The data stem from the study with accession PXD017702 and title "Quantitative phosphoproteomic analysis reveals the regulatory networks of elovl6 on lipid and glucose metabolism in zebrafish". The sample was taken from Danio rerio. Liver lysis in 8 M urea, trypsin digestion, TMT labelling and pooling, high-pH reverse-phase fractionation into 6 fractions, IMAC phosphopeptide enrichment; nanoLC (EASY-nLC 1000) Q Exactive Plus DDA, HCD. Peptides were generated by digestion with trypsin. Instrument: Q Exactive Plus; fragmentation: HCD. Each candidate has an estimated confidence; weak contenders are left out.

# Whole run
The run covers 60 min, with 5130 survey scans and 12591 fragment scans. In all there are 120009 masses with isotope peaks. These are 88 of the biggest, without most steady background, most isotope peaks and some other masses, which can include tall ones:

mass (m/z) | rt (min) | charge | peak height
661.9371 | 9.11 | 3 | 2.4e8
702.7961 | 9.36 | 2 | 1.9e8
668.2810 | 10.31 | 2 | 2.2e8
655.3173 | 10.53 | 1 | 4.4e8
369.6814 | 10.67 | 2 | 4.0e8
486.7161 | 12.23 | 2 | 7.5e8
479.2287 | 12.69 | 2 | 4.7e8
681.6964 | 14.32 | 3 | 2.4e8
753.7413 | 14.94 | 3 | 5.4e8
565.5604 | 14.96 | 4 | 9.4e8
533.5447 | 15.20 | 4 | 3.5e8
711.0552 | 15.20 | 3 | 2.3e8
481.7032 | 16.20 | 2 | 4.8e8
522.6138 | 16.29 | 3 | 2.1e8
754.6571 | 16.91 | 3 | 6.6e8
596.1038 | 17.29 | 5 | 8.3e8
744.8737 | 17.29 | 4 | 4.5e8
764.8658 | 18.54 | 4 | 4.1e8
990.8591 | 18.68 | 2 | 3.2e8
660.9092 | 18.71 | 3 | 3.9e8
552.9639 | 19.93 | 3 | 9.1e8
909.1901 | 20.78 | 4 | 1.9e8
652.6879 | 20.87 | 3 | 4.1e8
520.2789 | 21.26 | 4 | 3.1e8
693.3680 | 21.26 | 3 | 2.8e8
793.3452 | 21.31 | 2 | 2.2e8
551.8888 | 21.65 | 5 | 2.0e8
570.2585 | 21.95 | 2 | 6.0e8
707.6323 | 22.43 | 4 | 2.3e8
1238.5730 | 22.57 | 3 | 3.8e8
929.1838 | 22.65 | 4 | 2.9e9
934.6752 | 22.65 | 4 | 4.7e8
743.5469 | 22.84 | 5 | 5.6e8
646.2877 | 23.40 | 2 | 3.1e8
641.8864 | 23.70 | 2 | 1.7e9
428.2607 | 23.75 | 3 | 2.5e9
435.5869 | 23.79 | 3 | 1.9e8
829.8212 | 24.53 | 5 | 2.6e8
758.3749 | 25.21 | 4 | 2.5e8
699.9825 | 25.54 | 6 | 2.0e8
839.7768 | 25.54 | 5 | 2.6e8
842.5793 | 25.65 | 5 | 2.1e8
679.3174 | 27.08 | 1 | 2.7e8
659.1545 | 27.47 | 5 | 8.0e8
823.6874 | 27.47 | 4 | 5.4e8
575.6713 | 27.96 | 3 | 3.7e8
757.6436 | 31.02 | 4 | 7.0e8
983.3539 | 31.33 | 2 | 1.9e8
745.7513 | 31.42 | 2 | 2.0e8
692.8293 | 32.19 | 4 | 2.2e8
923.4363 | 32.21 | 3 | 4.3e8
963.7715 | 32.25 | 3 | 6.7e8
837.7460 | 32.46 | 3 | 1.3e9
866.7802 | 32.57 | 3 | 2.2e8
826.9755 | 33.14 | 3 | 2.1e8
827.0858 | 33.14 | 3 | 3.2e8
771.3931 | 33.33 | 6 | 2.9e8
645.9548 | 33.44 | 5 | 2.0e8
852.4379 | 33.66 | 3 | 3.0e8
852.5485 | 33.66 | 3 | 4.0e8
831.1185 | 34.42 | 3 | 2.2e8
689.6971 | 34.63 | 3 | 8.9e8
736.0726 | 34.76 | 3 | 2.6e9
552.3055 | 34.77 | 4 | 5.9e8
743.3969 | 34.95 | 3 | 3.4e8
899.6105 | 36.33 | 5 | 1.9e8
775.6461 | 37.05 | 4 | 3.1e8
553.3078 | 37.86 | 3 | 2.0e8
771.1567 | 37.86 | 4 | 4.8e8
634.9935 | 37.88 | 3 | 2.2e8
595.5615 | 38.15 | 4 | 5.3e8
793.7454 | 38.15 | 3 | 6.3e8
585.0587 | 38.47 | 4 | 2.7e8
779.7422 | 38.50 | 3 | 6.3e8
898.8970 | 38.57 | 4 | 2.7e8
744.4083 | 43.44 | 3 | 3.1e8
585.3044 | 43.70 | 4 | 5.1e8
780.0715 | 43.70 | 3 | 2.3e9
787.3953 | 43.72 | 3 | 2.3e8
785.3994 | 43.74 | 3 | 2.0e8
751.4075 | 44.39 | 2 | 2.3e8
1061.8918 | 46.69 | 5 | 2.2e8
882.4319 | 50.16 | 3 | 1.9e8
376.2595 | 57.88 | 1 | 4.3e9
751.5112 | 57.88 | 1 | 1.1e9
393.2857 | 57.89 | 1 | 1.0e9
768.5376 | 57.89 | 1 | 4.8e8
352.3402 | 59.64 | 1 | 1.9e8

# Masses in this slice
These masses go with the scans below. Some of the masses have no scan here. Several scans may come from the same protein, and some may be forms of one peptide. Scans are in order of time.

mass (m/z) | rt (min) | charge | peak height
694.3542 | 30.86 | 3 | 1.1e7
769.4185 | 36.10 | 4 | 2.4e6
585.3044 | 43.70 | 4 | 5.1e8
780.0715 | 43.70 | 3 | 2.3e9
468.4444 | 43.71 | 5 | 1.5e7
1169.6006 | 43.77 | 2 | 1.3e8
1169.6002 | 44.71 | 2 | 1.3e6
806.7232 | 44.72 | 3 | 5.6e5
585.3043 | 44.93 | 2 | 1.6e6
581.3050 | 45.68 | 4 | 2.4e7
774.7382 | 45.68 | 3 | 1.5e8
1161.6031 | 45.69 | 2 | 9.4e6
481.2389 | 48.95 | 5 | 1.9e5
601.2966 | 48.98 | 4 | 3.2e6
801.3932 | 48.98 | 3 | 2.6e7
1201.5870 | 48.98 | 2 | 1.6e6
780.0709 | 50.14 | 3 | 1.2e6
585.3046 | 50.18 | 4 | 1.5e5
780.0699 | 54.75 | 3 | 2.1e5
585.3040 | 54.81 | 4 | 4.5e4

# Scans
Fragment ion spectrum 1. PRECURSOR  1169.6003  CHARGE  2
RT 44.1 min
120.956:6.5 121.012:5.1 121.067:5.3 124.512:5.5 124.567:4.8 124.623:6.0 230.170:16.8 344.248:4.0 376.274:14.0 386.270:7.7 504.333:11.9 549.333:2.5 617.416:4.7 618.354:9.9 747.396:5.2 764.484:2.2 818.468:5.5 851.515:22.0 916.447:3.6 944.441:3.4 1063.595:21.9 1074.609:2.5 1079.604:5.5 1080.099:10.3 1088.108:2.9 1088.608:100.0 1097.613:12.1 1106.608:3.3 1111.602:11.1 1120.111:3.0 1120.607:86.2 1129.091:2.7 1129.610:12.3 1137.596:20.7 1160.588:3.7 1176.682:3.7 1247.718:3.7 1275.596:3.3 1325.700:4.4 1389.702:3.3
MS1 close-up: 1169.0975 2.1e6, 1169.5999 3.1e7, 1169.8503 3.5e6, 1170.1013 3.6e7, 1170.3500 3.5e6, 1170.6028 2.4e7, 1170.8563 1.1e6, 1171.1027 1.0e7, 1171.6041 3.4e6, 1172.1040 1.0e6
Putative peptide: [TMT6plex]-RYS[Phospho]EVM[Oxidation]ALPDSFIQK[TMT6plex]
Reliability: firm, 99%
Source protein: Pyruvate kinase (pklr, Q7SXK3)
Identified fragments:
ion	m/z
cleaved tag	230.170
y1+	376.274
b1+	386.270
y2+	504.333
b2+	549.333
y3+	617.416
b3-H3PO4+	618.354
b4-H3PO4+	747.396
y4+	764.484
y5+	851.515
a5+	916.447
b5+	944.441
y7+	1063.595
precursor-H3PO4++	1120.607
precursor-CH4SO++	1137.596
precursor-H2O++	1160.588
y8+	1176.682
y9+	1247.718
b8+	1275.596
b10-H3PO4+	1389.702

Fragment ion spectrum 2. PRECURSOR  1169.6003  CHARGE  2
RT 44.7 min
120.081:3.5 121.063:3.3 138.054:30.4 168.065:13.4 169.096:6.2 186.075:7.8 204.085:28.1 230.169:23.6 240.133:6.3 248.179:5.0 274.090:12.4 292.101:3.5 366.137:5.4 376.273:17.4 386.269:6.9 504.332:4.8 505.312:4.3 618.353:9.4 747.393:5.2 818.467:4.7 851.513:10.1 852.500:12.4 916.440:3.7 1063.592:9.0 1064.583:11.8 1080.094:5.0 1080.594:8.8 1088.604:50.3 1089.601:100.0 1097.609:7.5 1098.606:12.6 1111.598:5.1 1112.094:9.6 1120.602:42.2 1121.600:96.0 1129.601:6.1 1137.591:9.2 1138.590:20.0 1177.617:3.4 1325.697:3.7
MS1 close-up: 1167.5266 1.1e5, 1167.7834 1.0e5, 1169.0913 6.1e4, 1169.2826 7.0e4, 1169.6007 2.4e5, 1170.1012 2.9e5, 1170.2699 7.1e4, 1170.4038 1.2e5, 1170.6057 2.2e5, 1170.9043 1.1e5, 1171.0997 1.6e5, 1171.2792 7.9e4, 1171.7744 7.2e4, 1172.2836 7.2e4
The same precursor as scan 1. Shared peaks include scan 1's b1+, y1+, y2+, y5+ and y7+.
Putative peptide: [TMT6plex]-RYS[Phospho]EVM[Oxidation]ALPDSFIQK[TMT6plex]
Reliability: firm, 99%
Source protein: Pyruvate kinase (pklr, Q7SXK3)
Identified fragments:
ion	m/z
Imm-F	120.081
cleaved tag	230.169
y1+	376.273
b1+	386.269
y2+	504.332
b3-H3PO4+	618.353
b4-H3PO4+	747.393
y5+	851.513
y7+	1063.592
precursor-H3PO4++	1120.602
precursor-CH4SO++	1137.591
b8-H3PO4+	1177.617

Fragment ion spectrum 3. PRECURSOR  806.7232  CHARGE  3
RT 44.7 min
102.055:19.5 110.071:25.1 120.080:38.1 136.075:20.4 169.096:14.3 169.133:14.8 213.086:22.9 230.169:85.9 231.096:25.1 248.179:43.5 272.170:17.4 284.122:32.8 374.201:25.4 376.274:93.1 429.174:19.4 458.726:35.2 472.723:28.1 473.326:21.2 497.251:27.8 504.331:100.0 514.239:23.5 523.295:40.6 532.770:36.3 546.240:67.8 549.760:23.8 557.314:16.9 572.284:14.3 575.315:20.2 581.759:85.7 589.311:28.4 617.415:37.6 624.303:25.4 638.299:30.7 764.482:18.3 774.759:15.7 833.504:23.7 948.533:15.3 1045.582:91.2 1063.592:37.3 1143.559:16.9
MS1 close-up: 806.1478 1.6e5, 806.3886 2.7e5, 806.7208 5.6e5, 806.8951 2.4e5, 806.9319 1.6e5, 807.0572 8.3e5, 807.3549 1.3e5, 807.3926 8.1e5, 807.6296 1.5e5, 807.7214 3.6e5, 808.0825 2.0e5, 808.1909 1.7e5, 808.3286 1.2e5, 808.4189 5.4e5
Compared with scan 1, the neutral mass is about 79.96 Da heavier. Shared peaks include scan 1's y1+, y2+, y3+ and y4+. Shifted by that mass: scan 1's y7+ to 1143.559.
Putative peptide: [TMT6plex]-RYS[Phospho]EVM[Oxidation]ALPDS[Phospho]FIQK[TMT6plex]
Reliability: firm, 99%
Source protein: Pyruvate kinase (pklr, Q7SXK3)
Identified fragments:
ion	m/z
Imm-E	102.055
Imm-F	120.080
Imm-Y	136.075
PD internal	213.086
cleaved tag	230.169
b4-H3PO4++	374.201
y1+	376.274
b5++	472.723
b6-H3PO4++	497.251
y2+	504.331
y7-H3PO4++	523.295
b7-H3PO4++	532.770
b6++	546.240
y7++	572.284
b7++	581.759
b8-H3PO4++	589.311
y3+	617.415
b8++	638.299
y4+	764.482
y5-H3PO4+	833.504
y6-H3PO4+	948.533
y7-H3PO4+	1045.582
y7+	1143.559

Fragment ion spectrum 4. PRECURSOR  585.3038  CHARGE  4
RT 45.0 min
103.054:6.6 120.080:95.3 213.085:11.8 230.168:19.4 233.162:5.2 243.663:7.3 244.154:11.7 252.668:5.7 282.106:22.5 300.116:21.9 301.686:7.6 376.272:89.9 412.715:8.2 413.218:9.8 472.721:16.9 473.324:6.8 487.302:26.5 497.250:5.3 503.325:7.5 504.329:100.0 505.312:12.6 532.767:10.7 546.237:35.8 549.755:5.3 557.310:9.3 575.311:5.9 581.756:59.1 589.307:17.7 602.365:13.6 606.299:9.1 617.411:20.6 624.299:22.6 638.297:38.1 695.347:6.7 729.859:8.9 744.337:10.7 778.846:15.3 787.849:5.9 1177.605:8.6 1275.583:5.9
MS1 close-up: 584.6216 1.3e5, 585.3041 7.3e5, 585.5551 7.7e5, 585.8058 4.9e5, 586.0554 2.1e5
Same neutral mass as scan 1, at another charge. Recurring here: that scan's b8+, y1+, y2+ and y3+.
Putative peptide: [TMT6plex]-RYS[Phospho]EVM[Oxidation]ALPDSFIQK[TMT6plex]
Reliability: firm, 99%
Source protein: Pyruvate kinase (pklr, Q7SXK3)
Identified fragments:
ion	m/z
Imm-F	120.080
PD internal	213.085
cleaved tag	230.168
y2-NH3++	244.154
y2++	252.668
PDS-H2O internal	282.106
PDS internal	300.116
y1+	376.272
b5++	472.721
y2-NH3+	487.302
b6-H3PO4++	497.250
y2+	504.329
b7-H3PO4++	532.767
b6++	546.237
b7++	581.756
b8-H3PO4++	589.307
y3+	617.411
b8++	638.297
b10-H3PO4++	695.347
b10++	744.337
b11-H2O++	778.846
b11++	787.849
b8-H3PO4+	1177.605
b8+	1275.583

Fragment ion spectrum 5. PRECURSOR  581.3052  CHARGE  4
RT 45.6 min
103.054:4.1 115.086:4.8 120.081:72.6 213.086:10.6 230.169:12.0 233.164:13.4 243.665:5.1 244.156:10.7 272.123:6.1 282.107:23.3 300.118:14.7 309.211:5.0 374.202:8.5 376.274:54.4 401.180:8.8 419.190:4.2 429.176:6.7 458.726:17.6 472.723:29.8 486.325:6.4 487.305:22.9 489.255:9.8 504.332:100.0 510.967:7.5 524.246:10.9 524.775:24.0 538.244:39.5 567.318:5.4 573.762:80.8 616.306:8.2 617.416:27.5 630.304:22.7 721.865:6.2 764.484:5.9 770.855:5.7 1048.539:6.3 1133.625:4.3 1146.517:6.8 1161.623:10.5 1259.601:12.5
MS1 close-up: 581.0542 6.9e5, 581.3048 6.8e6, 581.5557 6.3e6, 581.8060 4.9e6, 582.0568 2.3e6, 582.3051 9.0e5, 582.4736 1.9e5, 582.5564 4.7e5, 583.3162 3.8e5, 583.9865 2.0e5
Relative to scan 1, this peptide measures about 15.99 Da lighter. The peaks in common include scan 1's y1+, y2+, y3+ and y4+. Shifted by that mass: scan 1's b8+ to 1259.601.
Putative peptide: [TMT6plex]-RYS[Phospho]EVMALPDSFIQK[TMT6plex]
Reliability: firm, 99%
Source protein: Pyruvate kinase (pklr, Q7SXK3)
Identified fragments:
ion	m/z
Imm-F	120.081
PD internal	213.086
cleaved tag	230.169
y2-NH3++	244.156
PDS-H2O internal	282.107
PDS internal	300.118
y3++	309.211
b4-H3PO4++	374.202
y1+	376.274
b5++	472.723
y2-H2O+	486.325
y2-NH3+	487.305
b6-H3PO4++	489.255
y2+	504.332
b7-H3PO4++	524.775
b6++	538.244
b7++	573.762
y3+	617.416
b8++	630.304
y4+	764.484
b11-H2O++	770.855
b7-H3PO4+	1048.539
b7+	1146.517
b8-H3PO4+	1161.623
b8+	1259.601

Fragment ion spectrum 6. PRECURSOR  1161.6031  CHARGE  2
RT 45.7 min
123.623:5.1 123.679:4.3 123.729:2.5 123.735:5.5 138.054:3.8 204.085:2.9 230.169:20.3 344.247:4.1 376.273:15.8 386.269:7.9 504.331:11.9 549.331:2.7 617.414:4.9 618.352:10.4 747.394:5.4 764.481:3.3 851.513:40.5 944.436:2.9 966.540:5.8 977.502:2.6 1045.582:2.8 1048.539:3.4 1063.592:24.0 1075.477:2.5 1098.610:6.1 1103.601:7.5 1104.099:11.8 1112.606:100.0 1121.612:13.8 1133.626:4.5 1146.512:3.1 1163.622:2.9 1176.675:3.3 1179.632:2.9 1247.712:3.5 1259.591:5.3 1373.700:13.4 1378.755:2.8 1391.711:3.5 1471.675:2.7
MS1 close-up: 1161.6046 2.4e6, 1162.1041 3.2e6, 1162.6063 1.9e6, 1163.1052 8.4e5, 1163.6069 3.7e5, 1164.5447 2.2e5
Same neutral mass as scan 5, in a different charge state and at about the same time. The peaks in common include scan 5's b7+, b8+, y1+, y2+, y3+ and y4+.
Putative peptide: [TMT6plex]-RYS[Phospho]EVMALPDSFIQK[TMT6plex]
Reliability: firm, 99%
Source protein: Pyruvate kinase (pklr, Q7SXK3)
Identified fragments:
ion	m/z
cleaved tag	230.169
y1+	376.273
b1+	386.269
y2+	504.331
b2+	549.331
y3+	617.414
b3-H3PO4+	618.352
b4-H3PO4+	747.394
y4+	764.481
y5+	851.513
b5+	944.436
y6+	966.540
b6-H3PO4+	977.502
y7-H2O+	1045.582
b7-H3PO4+	1048.539
y7+	1063.592
b6+	1075.477
precursor-H3PO4++	1112.606
b7+	1146.512
y8+	1176.675
y9+	1247.712
b8+	1259.591
b10-H3PO4+	1373.700
y10+	1378.755
b10+	1471.675

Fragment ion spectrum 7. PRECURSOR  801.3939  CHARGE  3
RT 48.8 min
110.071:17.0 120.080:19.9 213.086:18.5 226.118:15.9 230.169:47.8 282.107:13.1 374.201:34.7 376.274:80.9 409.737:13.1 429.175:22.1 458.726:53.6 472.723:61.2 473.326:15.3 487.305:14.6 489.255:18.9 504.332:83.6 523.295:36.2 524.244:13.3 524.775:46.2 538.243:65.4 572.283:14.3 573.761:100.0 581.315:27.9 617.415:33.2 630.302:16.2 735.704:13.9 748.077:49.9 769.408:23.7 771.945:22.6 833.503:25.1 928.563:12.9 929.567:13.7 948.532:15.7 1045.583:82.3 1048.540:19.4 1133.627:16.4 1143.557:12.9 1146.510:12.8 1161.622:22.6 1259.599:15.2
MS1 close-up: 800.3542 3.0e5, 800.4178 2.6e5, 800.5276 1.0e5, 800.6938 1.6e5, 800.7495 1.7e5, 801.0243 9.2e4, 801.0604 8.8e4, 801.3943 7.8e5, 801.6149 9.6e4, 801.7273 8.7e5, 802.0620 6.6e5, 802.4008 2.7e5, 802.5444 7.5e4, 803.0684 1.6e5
Relative to scan 5, the neutral mass is about 79.97 Da heavier. Recurring here: that scan's b6++, b7+, b7++, b8+, b8++, y1+, y2+ and y3+.
Putative peptide: [TMT6plex]-RYS[Phospho]EVMALPDS[Phospho]FIQK[TMT6plex]
Reliability: firm, 99%
Source protein: Pyruvate kinase (pklr, Q7SXK3)
Identified fragments:
ion	m/z
Imm-F	120.080
PD internal	213.086
cleaved tag	230.169
b4-H3PO4++	374.201
y1+	376.274
b5++	472.723
y2-NH3+	487.305
b6-H3PO4++	489.255
y2+	504.332
y7-H3PO4++	523.295
b7-H3PO4++	524.775
b6++	538.243
y7++	572.283
b7++	573.761
b8-H3PO4++	581.315
y3+	617.415
b8++	630.302
y5-H3PO4+	833.503
y6-H3PO4+	948.532
y7-H3PO4+	1045.583
b7-H3PO4+	1048.540
y7+	1143.557
b7+	1146.510
b8-H3PO4+	1161.622
b8+	1259.599

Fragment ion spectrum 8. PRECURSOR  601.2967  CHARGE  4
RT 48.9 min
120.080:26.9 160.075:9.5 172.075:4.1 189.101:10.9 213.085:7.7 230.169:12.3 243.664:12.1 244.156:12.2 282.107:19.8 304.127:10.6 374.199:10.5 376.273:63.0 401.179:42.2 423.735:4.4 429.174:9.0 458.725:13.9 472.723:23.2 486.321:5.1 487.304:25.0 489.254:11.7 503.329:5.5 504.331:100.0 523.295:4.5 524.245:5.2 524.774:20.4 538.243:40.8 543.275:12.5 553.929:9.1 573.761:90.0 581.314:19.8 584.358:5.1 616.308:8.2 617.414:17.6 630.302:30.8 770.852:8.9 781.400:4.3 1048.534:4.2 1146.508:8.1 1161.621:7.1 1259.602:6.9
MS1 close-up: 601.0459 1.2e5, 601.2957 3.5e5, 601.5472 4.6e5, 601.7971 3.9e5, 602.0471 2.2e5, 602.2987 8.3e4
Same neutral mass as scan 7, at another charge and at about the same time. Shared peaks include scan 7's b6++, b7+, b7++, b8+, b8++, y1+, y2+ and y3+.
Putative peptide: [TMT6plex]-RYS[Phospho]EVMALPDS[Phospho]FIQK[TMT6plex]
Reliability: firm, 99%
Source protein: Pyruvate kinase (pklr, Q7SXK3)
Identified fragments:
ion	m/z
Imm-F	120.080
PD internal	213.085
cleaved tag	230.169
y2-NH3++	244.156
b4-H3PO4++	374.199
y1+	376.273
b5-H3PO4++	423.735
b5++	472.723
y2-H2O+	486.321
y2-NH3+	487.304
b6-H3PO4++	489.254
y2+	504.331
y7-H3PO4++	523.295
b7-H3PO4++	524.774
b6++	538.243
b7++	573.761
b8-H3PO4++	581.314
y3+	617.414
b8++	630.302
b11-H3PO4++	770.852
b7-H3PO4+	1048.534
b7+	1146.508
b8-H3PO4+	1161.621
b8+	1259.602

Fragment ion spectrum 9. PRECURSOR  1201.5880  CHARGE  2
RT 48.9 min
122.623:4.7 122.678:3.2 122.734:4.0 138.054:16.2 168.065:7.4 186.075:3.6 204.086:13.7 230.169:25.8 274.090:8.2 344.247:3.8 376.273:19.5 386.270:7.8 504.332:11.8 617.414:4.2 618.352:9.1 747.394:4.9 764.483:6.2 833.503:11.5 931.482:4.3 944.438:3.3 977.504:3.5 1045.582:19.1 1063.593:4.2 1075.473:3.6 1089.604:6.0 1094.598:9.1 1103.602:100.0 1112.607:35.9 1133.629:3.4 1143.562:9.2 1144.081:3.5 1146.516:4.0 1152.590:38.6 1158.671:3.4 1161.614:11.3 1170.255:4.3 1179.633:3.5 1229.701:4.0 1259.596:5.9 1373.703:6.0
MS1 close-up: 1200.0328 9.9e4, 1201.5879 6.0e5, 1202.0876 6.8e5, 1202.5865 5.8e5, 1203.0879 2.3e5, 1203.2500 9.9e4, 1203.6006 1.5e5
The same neutral mass as scan 7, at another charge and at about the same time. The peaks in common include that scan's b7+, b8+, y1+, y2+, y3+ and y7+.
Putative peptide: [TMT6plex]-RYS[Phospho]EVMALPDS[Phospho]FIQK[TMT6plex]
Reliability: firm, 99%
Source protein: Pyruvate kinase (pklr, Q7SXK3)
Identified fragments:
ion	m/z
cleaved tag	230.169
y1+	376.273
b1+	386.270
y2+	504.332
y3+	617.414
b3-H3PO4+	618.352
b4-H3PO4+	747.394
y4+	764.483
y5-H3PO4+	833.503
y5+	931.482
b5+	944.438
b6-H3PO4+	977.504
y7-H3PO4+	1045.582
b6+	1075.473
y7+	1143.562
b7+	1146.516
precursor-H3PO4++	1152.590
y8-H3PO4+	1158.671
b8-H3PO4+	1161.614
y9-H3PO4+	1229.701
b8+	1259.596
b10-H3PO4+	1373.703

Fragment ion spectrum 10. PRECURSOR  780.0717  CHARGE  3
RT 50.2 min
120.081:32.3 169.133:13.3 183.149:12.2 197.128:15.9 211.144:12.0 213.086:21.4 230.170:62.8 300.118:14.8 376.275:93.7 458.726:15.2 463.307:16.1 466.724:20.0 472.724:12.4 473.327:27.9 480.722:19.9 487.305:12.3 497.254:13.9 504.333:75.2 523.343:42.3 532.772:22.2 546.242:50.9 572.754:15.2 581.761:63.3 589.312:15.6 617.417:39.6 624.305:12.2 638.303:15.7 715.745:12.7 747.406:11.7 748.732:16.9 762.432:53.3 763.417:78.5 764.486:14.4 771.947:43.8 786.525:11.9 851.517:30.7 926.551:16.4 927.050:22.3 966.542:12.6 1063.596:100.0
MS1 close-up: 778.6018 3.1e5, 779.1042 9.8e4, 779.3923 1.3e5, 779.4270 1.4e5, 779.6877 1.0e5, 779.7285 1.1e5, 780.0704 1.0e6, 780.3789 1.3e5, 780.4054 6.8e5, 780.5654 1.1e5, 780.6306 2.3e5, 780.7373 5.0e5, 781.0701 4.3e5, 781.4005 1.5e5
The same neutral mass as scan 4, in a different charge state, but 5 min later. The peaks in common include that scan's b5++, b6++, b7++, b8++, y1+, y2+ and y3+.
Putative peptide: [TMT6plex]-RYS[Phospho]EVM[Oxidation]ALPDSFIQK[TMT6plex]
Reliability: firm, 98%
Source protein: Pyruvate kinase (pklr, Q7SXK3)
Identified fragments:
ion	m/z
Imm-F	120.081
LP-CO internal	183.149
LP internal	211.144
PD internal	213.086
cleaved tag	230.170
PDS internal	300.118
y1+	376.275
b5++	472.724
y2-NH3+	487.305
b6-H3PO4++	497.254
y2+	504.333
b7-H3PO4++	532.772
b6++	546.242
b7-H2O++	572.754
b7++	581.761
b8-H3PO4++	589.312
y3+	617.417
b8++	638.303
y11++	747.406
y4+	764.486
y5+	851.517
y6+	966.542
y7+	1063.596

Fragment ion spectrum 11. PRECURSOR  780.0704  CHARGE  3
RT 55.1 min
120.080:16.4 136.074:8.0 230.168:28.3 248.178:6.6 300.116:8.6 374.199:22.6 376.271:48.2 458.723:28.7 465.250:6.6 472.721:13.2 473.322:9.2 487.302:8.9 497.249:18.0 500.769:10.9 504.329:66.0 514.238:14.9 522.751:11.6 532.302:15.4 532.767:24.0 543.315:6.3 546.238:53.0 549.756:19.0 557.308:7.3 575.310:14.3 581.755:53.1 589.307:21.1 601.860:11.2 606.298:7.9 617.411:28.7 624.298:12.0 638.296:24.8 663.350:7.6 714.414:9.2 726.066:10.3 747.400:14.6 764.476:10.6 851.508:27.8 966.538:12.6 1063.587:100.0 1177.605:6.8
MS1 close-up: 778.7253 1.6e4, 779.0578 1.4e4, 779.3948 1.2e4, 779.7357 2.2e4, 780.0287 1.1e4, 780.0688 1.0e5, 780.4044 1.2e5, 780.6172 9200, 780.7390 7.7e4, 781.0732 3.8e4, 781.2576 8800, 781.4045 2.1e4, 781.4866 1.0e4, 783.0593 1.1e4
The same neutral mass as scan 4, at another charge, but 10 min later. The peaks in common include scan 4's b5++, b6++, b7++, b8++, y1+, y2+ and y3+.
Putative peptide: [TMT6plex]-RYS[Phospho]EVM[Oxidation]ALPDSFIQK[TMT6plex]
Reliability: firm, 99%
Source protein: Pyruvate kinase (pklr, Q7SXK3)
Identified fragments:
ion	m/z
Imm-F	120.080
Imm-Y	136.074
cleaved tag	230.168
PDS internal	300.116
b4-H3PO4++	374.199
y1+	376.271
b5++	472.721
y2-NH3+	487.302
b6-H3PO4++	497.249
y2+	504.329
y7++	532.302
b7-H3PO4++	532.767
b6++	546.238
b7++	581.755
b8-H3PO4++	589.307
y3+	617.411
b8++	638.296
precursor-H3PO4+++	747.400
y4+	764.476
y5+	851.508
y6+	966.538
y7+	1063.587
b8-H3PO4+	1177.605

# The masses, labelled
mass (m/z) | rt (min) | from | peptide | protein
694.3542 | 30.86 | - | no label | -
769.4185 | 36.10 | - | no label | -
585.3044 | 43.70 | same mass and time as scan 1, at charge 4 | [TMT6plex]-RYS[Phospho]EVM[Oxidation]ALPDSFIQK[TMT6plex] | pklr
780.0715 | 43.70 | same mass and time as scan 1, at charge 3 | [TMT6plex]-RYS[Phospho]EVM[Oxidation]ALPDSFIQK[TMT6plex] | pklr
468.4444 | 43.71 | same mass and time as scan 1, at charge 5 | [TMT6plex]-RYS[Phospho]EVM[Oxidation]ALPDSFIQK[TMT6plex] | pklr
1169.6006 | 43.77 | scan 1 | [TMT6plex]-RYS[Phospho]EVM[Oxidation]ALPDSFIQK[TMT6plex] | pklr
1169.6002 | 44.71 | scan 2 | [TMT6plex]-RYS[Phospho]EVM[Oxidation]ALPDSFIQK[TMT6plex] | pklr
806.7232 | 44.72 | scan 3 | [TMT6plex]-RYS[Phospho]EVM[Oxidation]ALPDS[Phospho]FIQK[TMT6plex] | pklr
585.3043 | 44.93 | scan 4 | [TMT6plex]-RYS[Phospho]EVM[Oxidation]ALPDSFIQK[TMT6plex] | pklr
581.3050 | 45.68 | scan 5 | [TMT6plex]-RYS[Phospho]EVMALPDSFIQK[TMT6plex] | pklr
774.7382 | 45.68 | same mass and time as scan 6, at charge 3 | [TMT6plex]-RYS[Phospho]EVMALPDSFIQK[TMT6plex] | pklr
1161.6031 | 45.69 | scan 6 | [TMT6plex]-RYS[Phospho]EVMALPDSFIQK[TMT6plex] | pklr
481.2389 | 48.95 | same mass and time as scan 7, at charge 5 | [TMT6plex]-RYS[Phospho]EVMALPDS[Phospho]FIQK[TMT6plex] | pklr
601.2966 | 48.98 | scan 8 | [TMT6plex]-RYS[Phospho]EVMALPDS[Phospho]FIQK[TMT6plex] | pklr
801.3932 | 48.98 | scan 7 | [TMT6plex]-RYS[Phospho]EVMALPDS[Phospho]FIQK[TMT6plex] | pklr
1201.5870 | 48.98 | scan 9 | [TMT6plex]-RYS[Phospho]EVMALPDS[Phospho]FIQK[TMT6plex] | pklr
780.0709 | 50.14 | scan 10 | [TMT6plex]-RYS[Phospho]EVM[Oxidation]ALPDSFIQK[TMT6plex] | pklr
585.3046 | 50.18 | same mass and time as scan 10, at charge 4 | [TMT6plex]-RYS[Phospho]EVM[Oxidation]ALPDSFIQK[TMT6plex] | pklr
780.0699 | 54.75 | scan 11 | [TMT6plex]-RYS[Phospho]EVM[Oxidation]ALPDSFIQK[TMT6plex] | pklr
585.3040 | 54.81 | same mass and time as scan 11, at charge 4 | [TMT6plex]-RYS[Phospho]EVM[Oxidation]ALPDSFIQK[TMT6plex] | pklr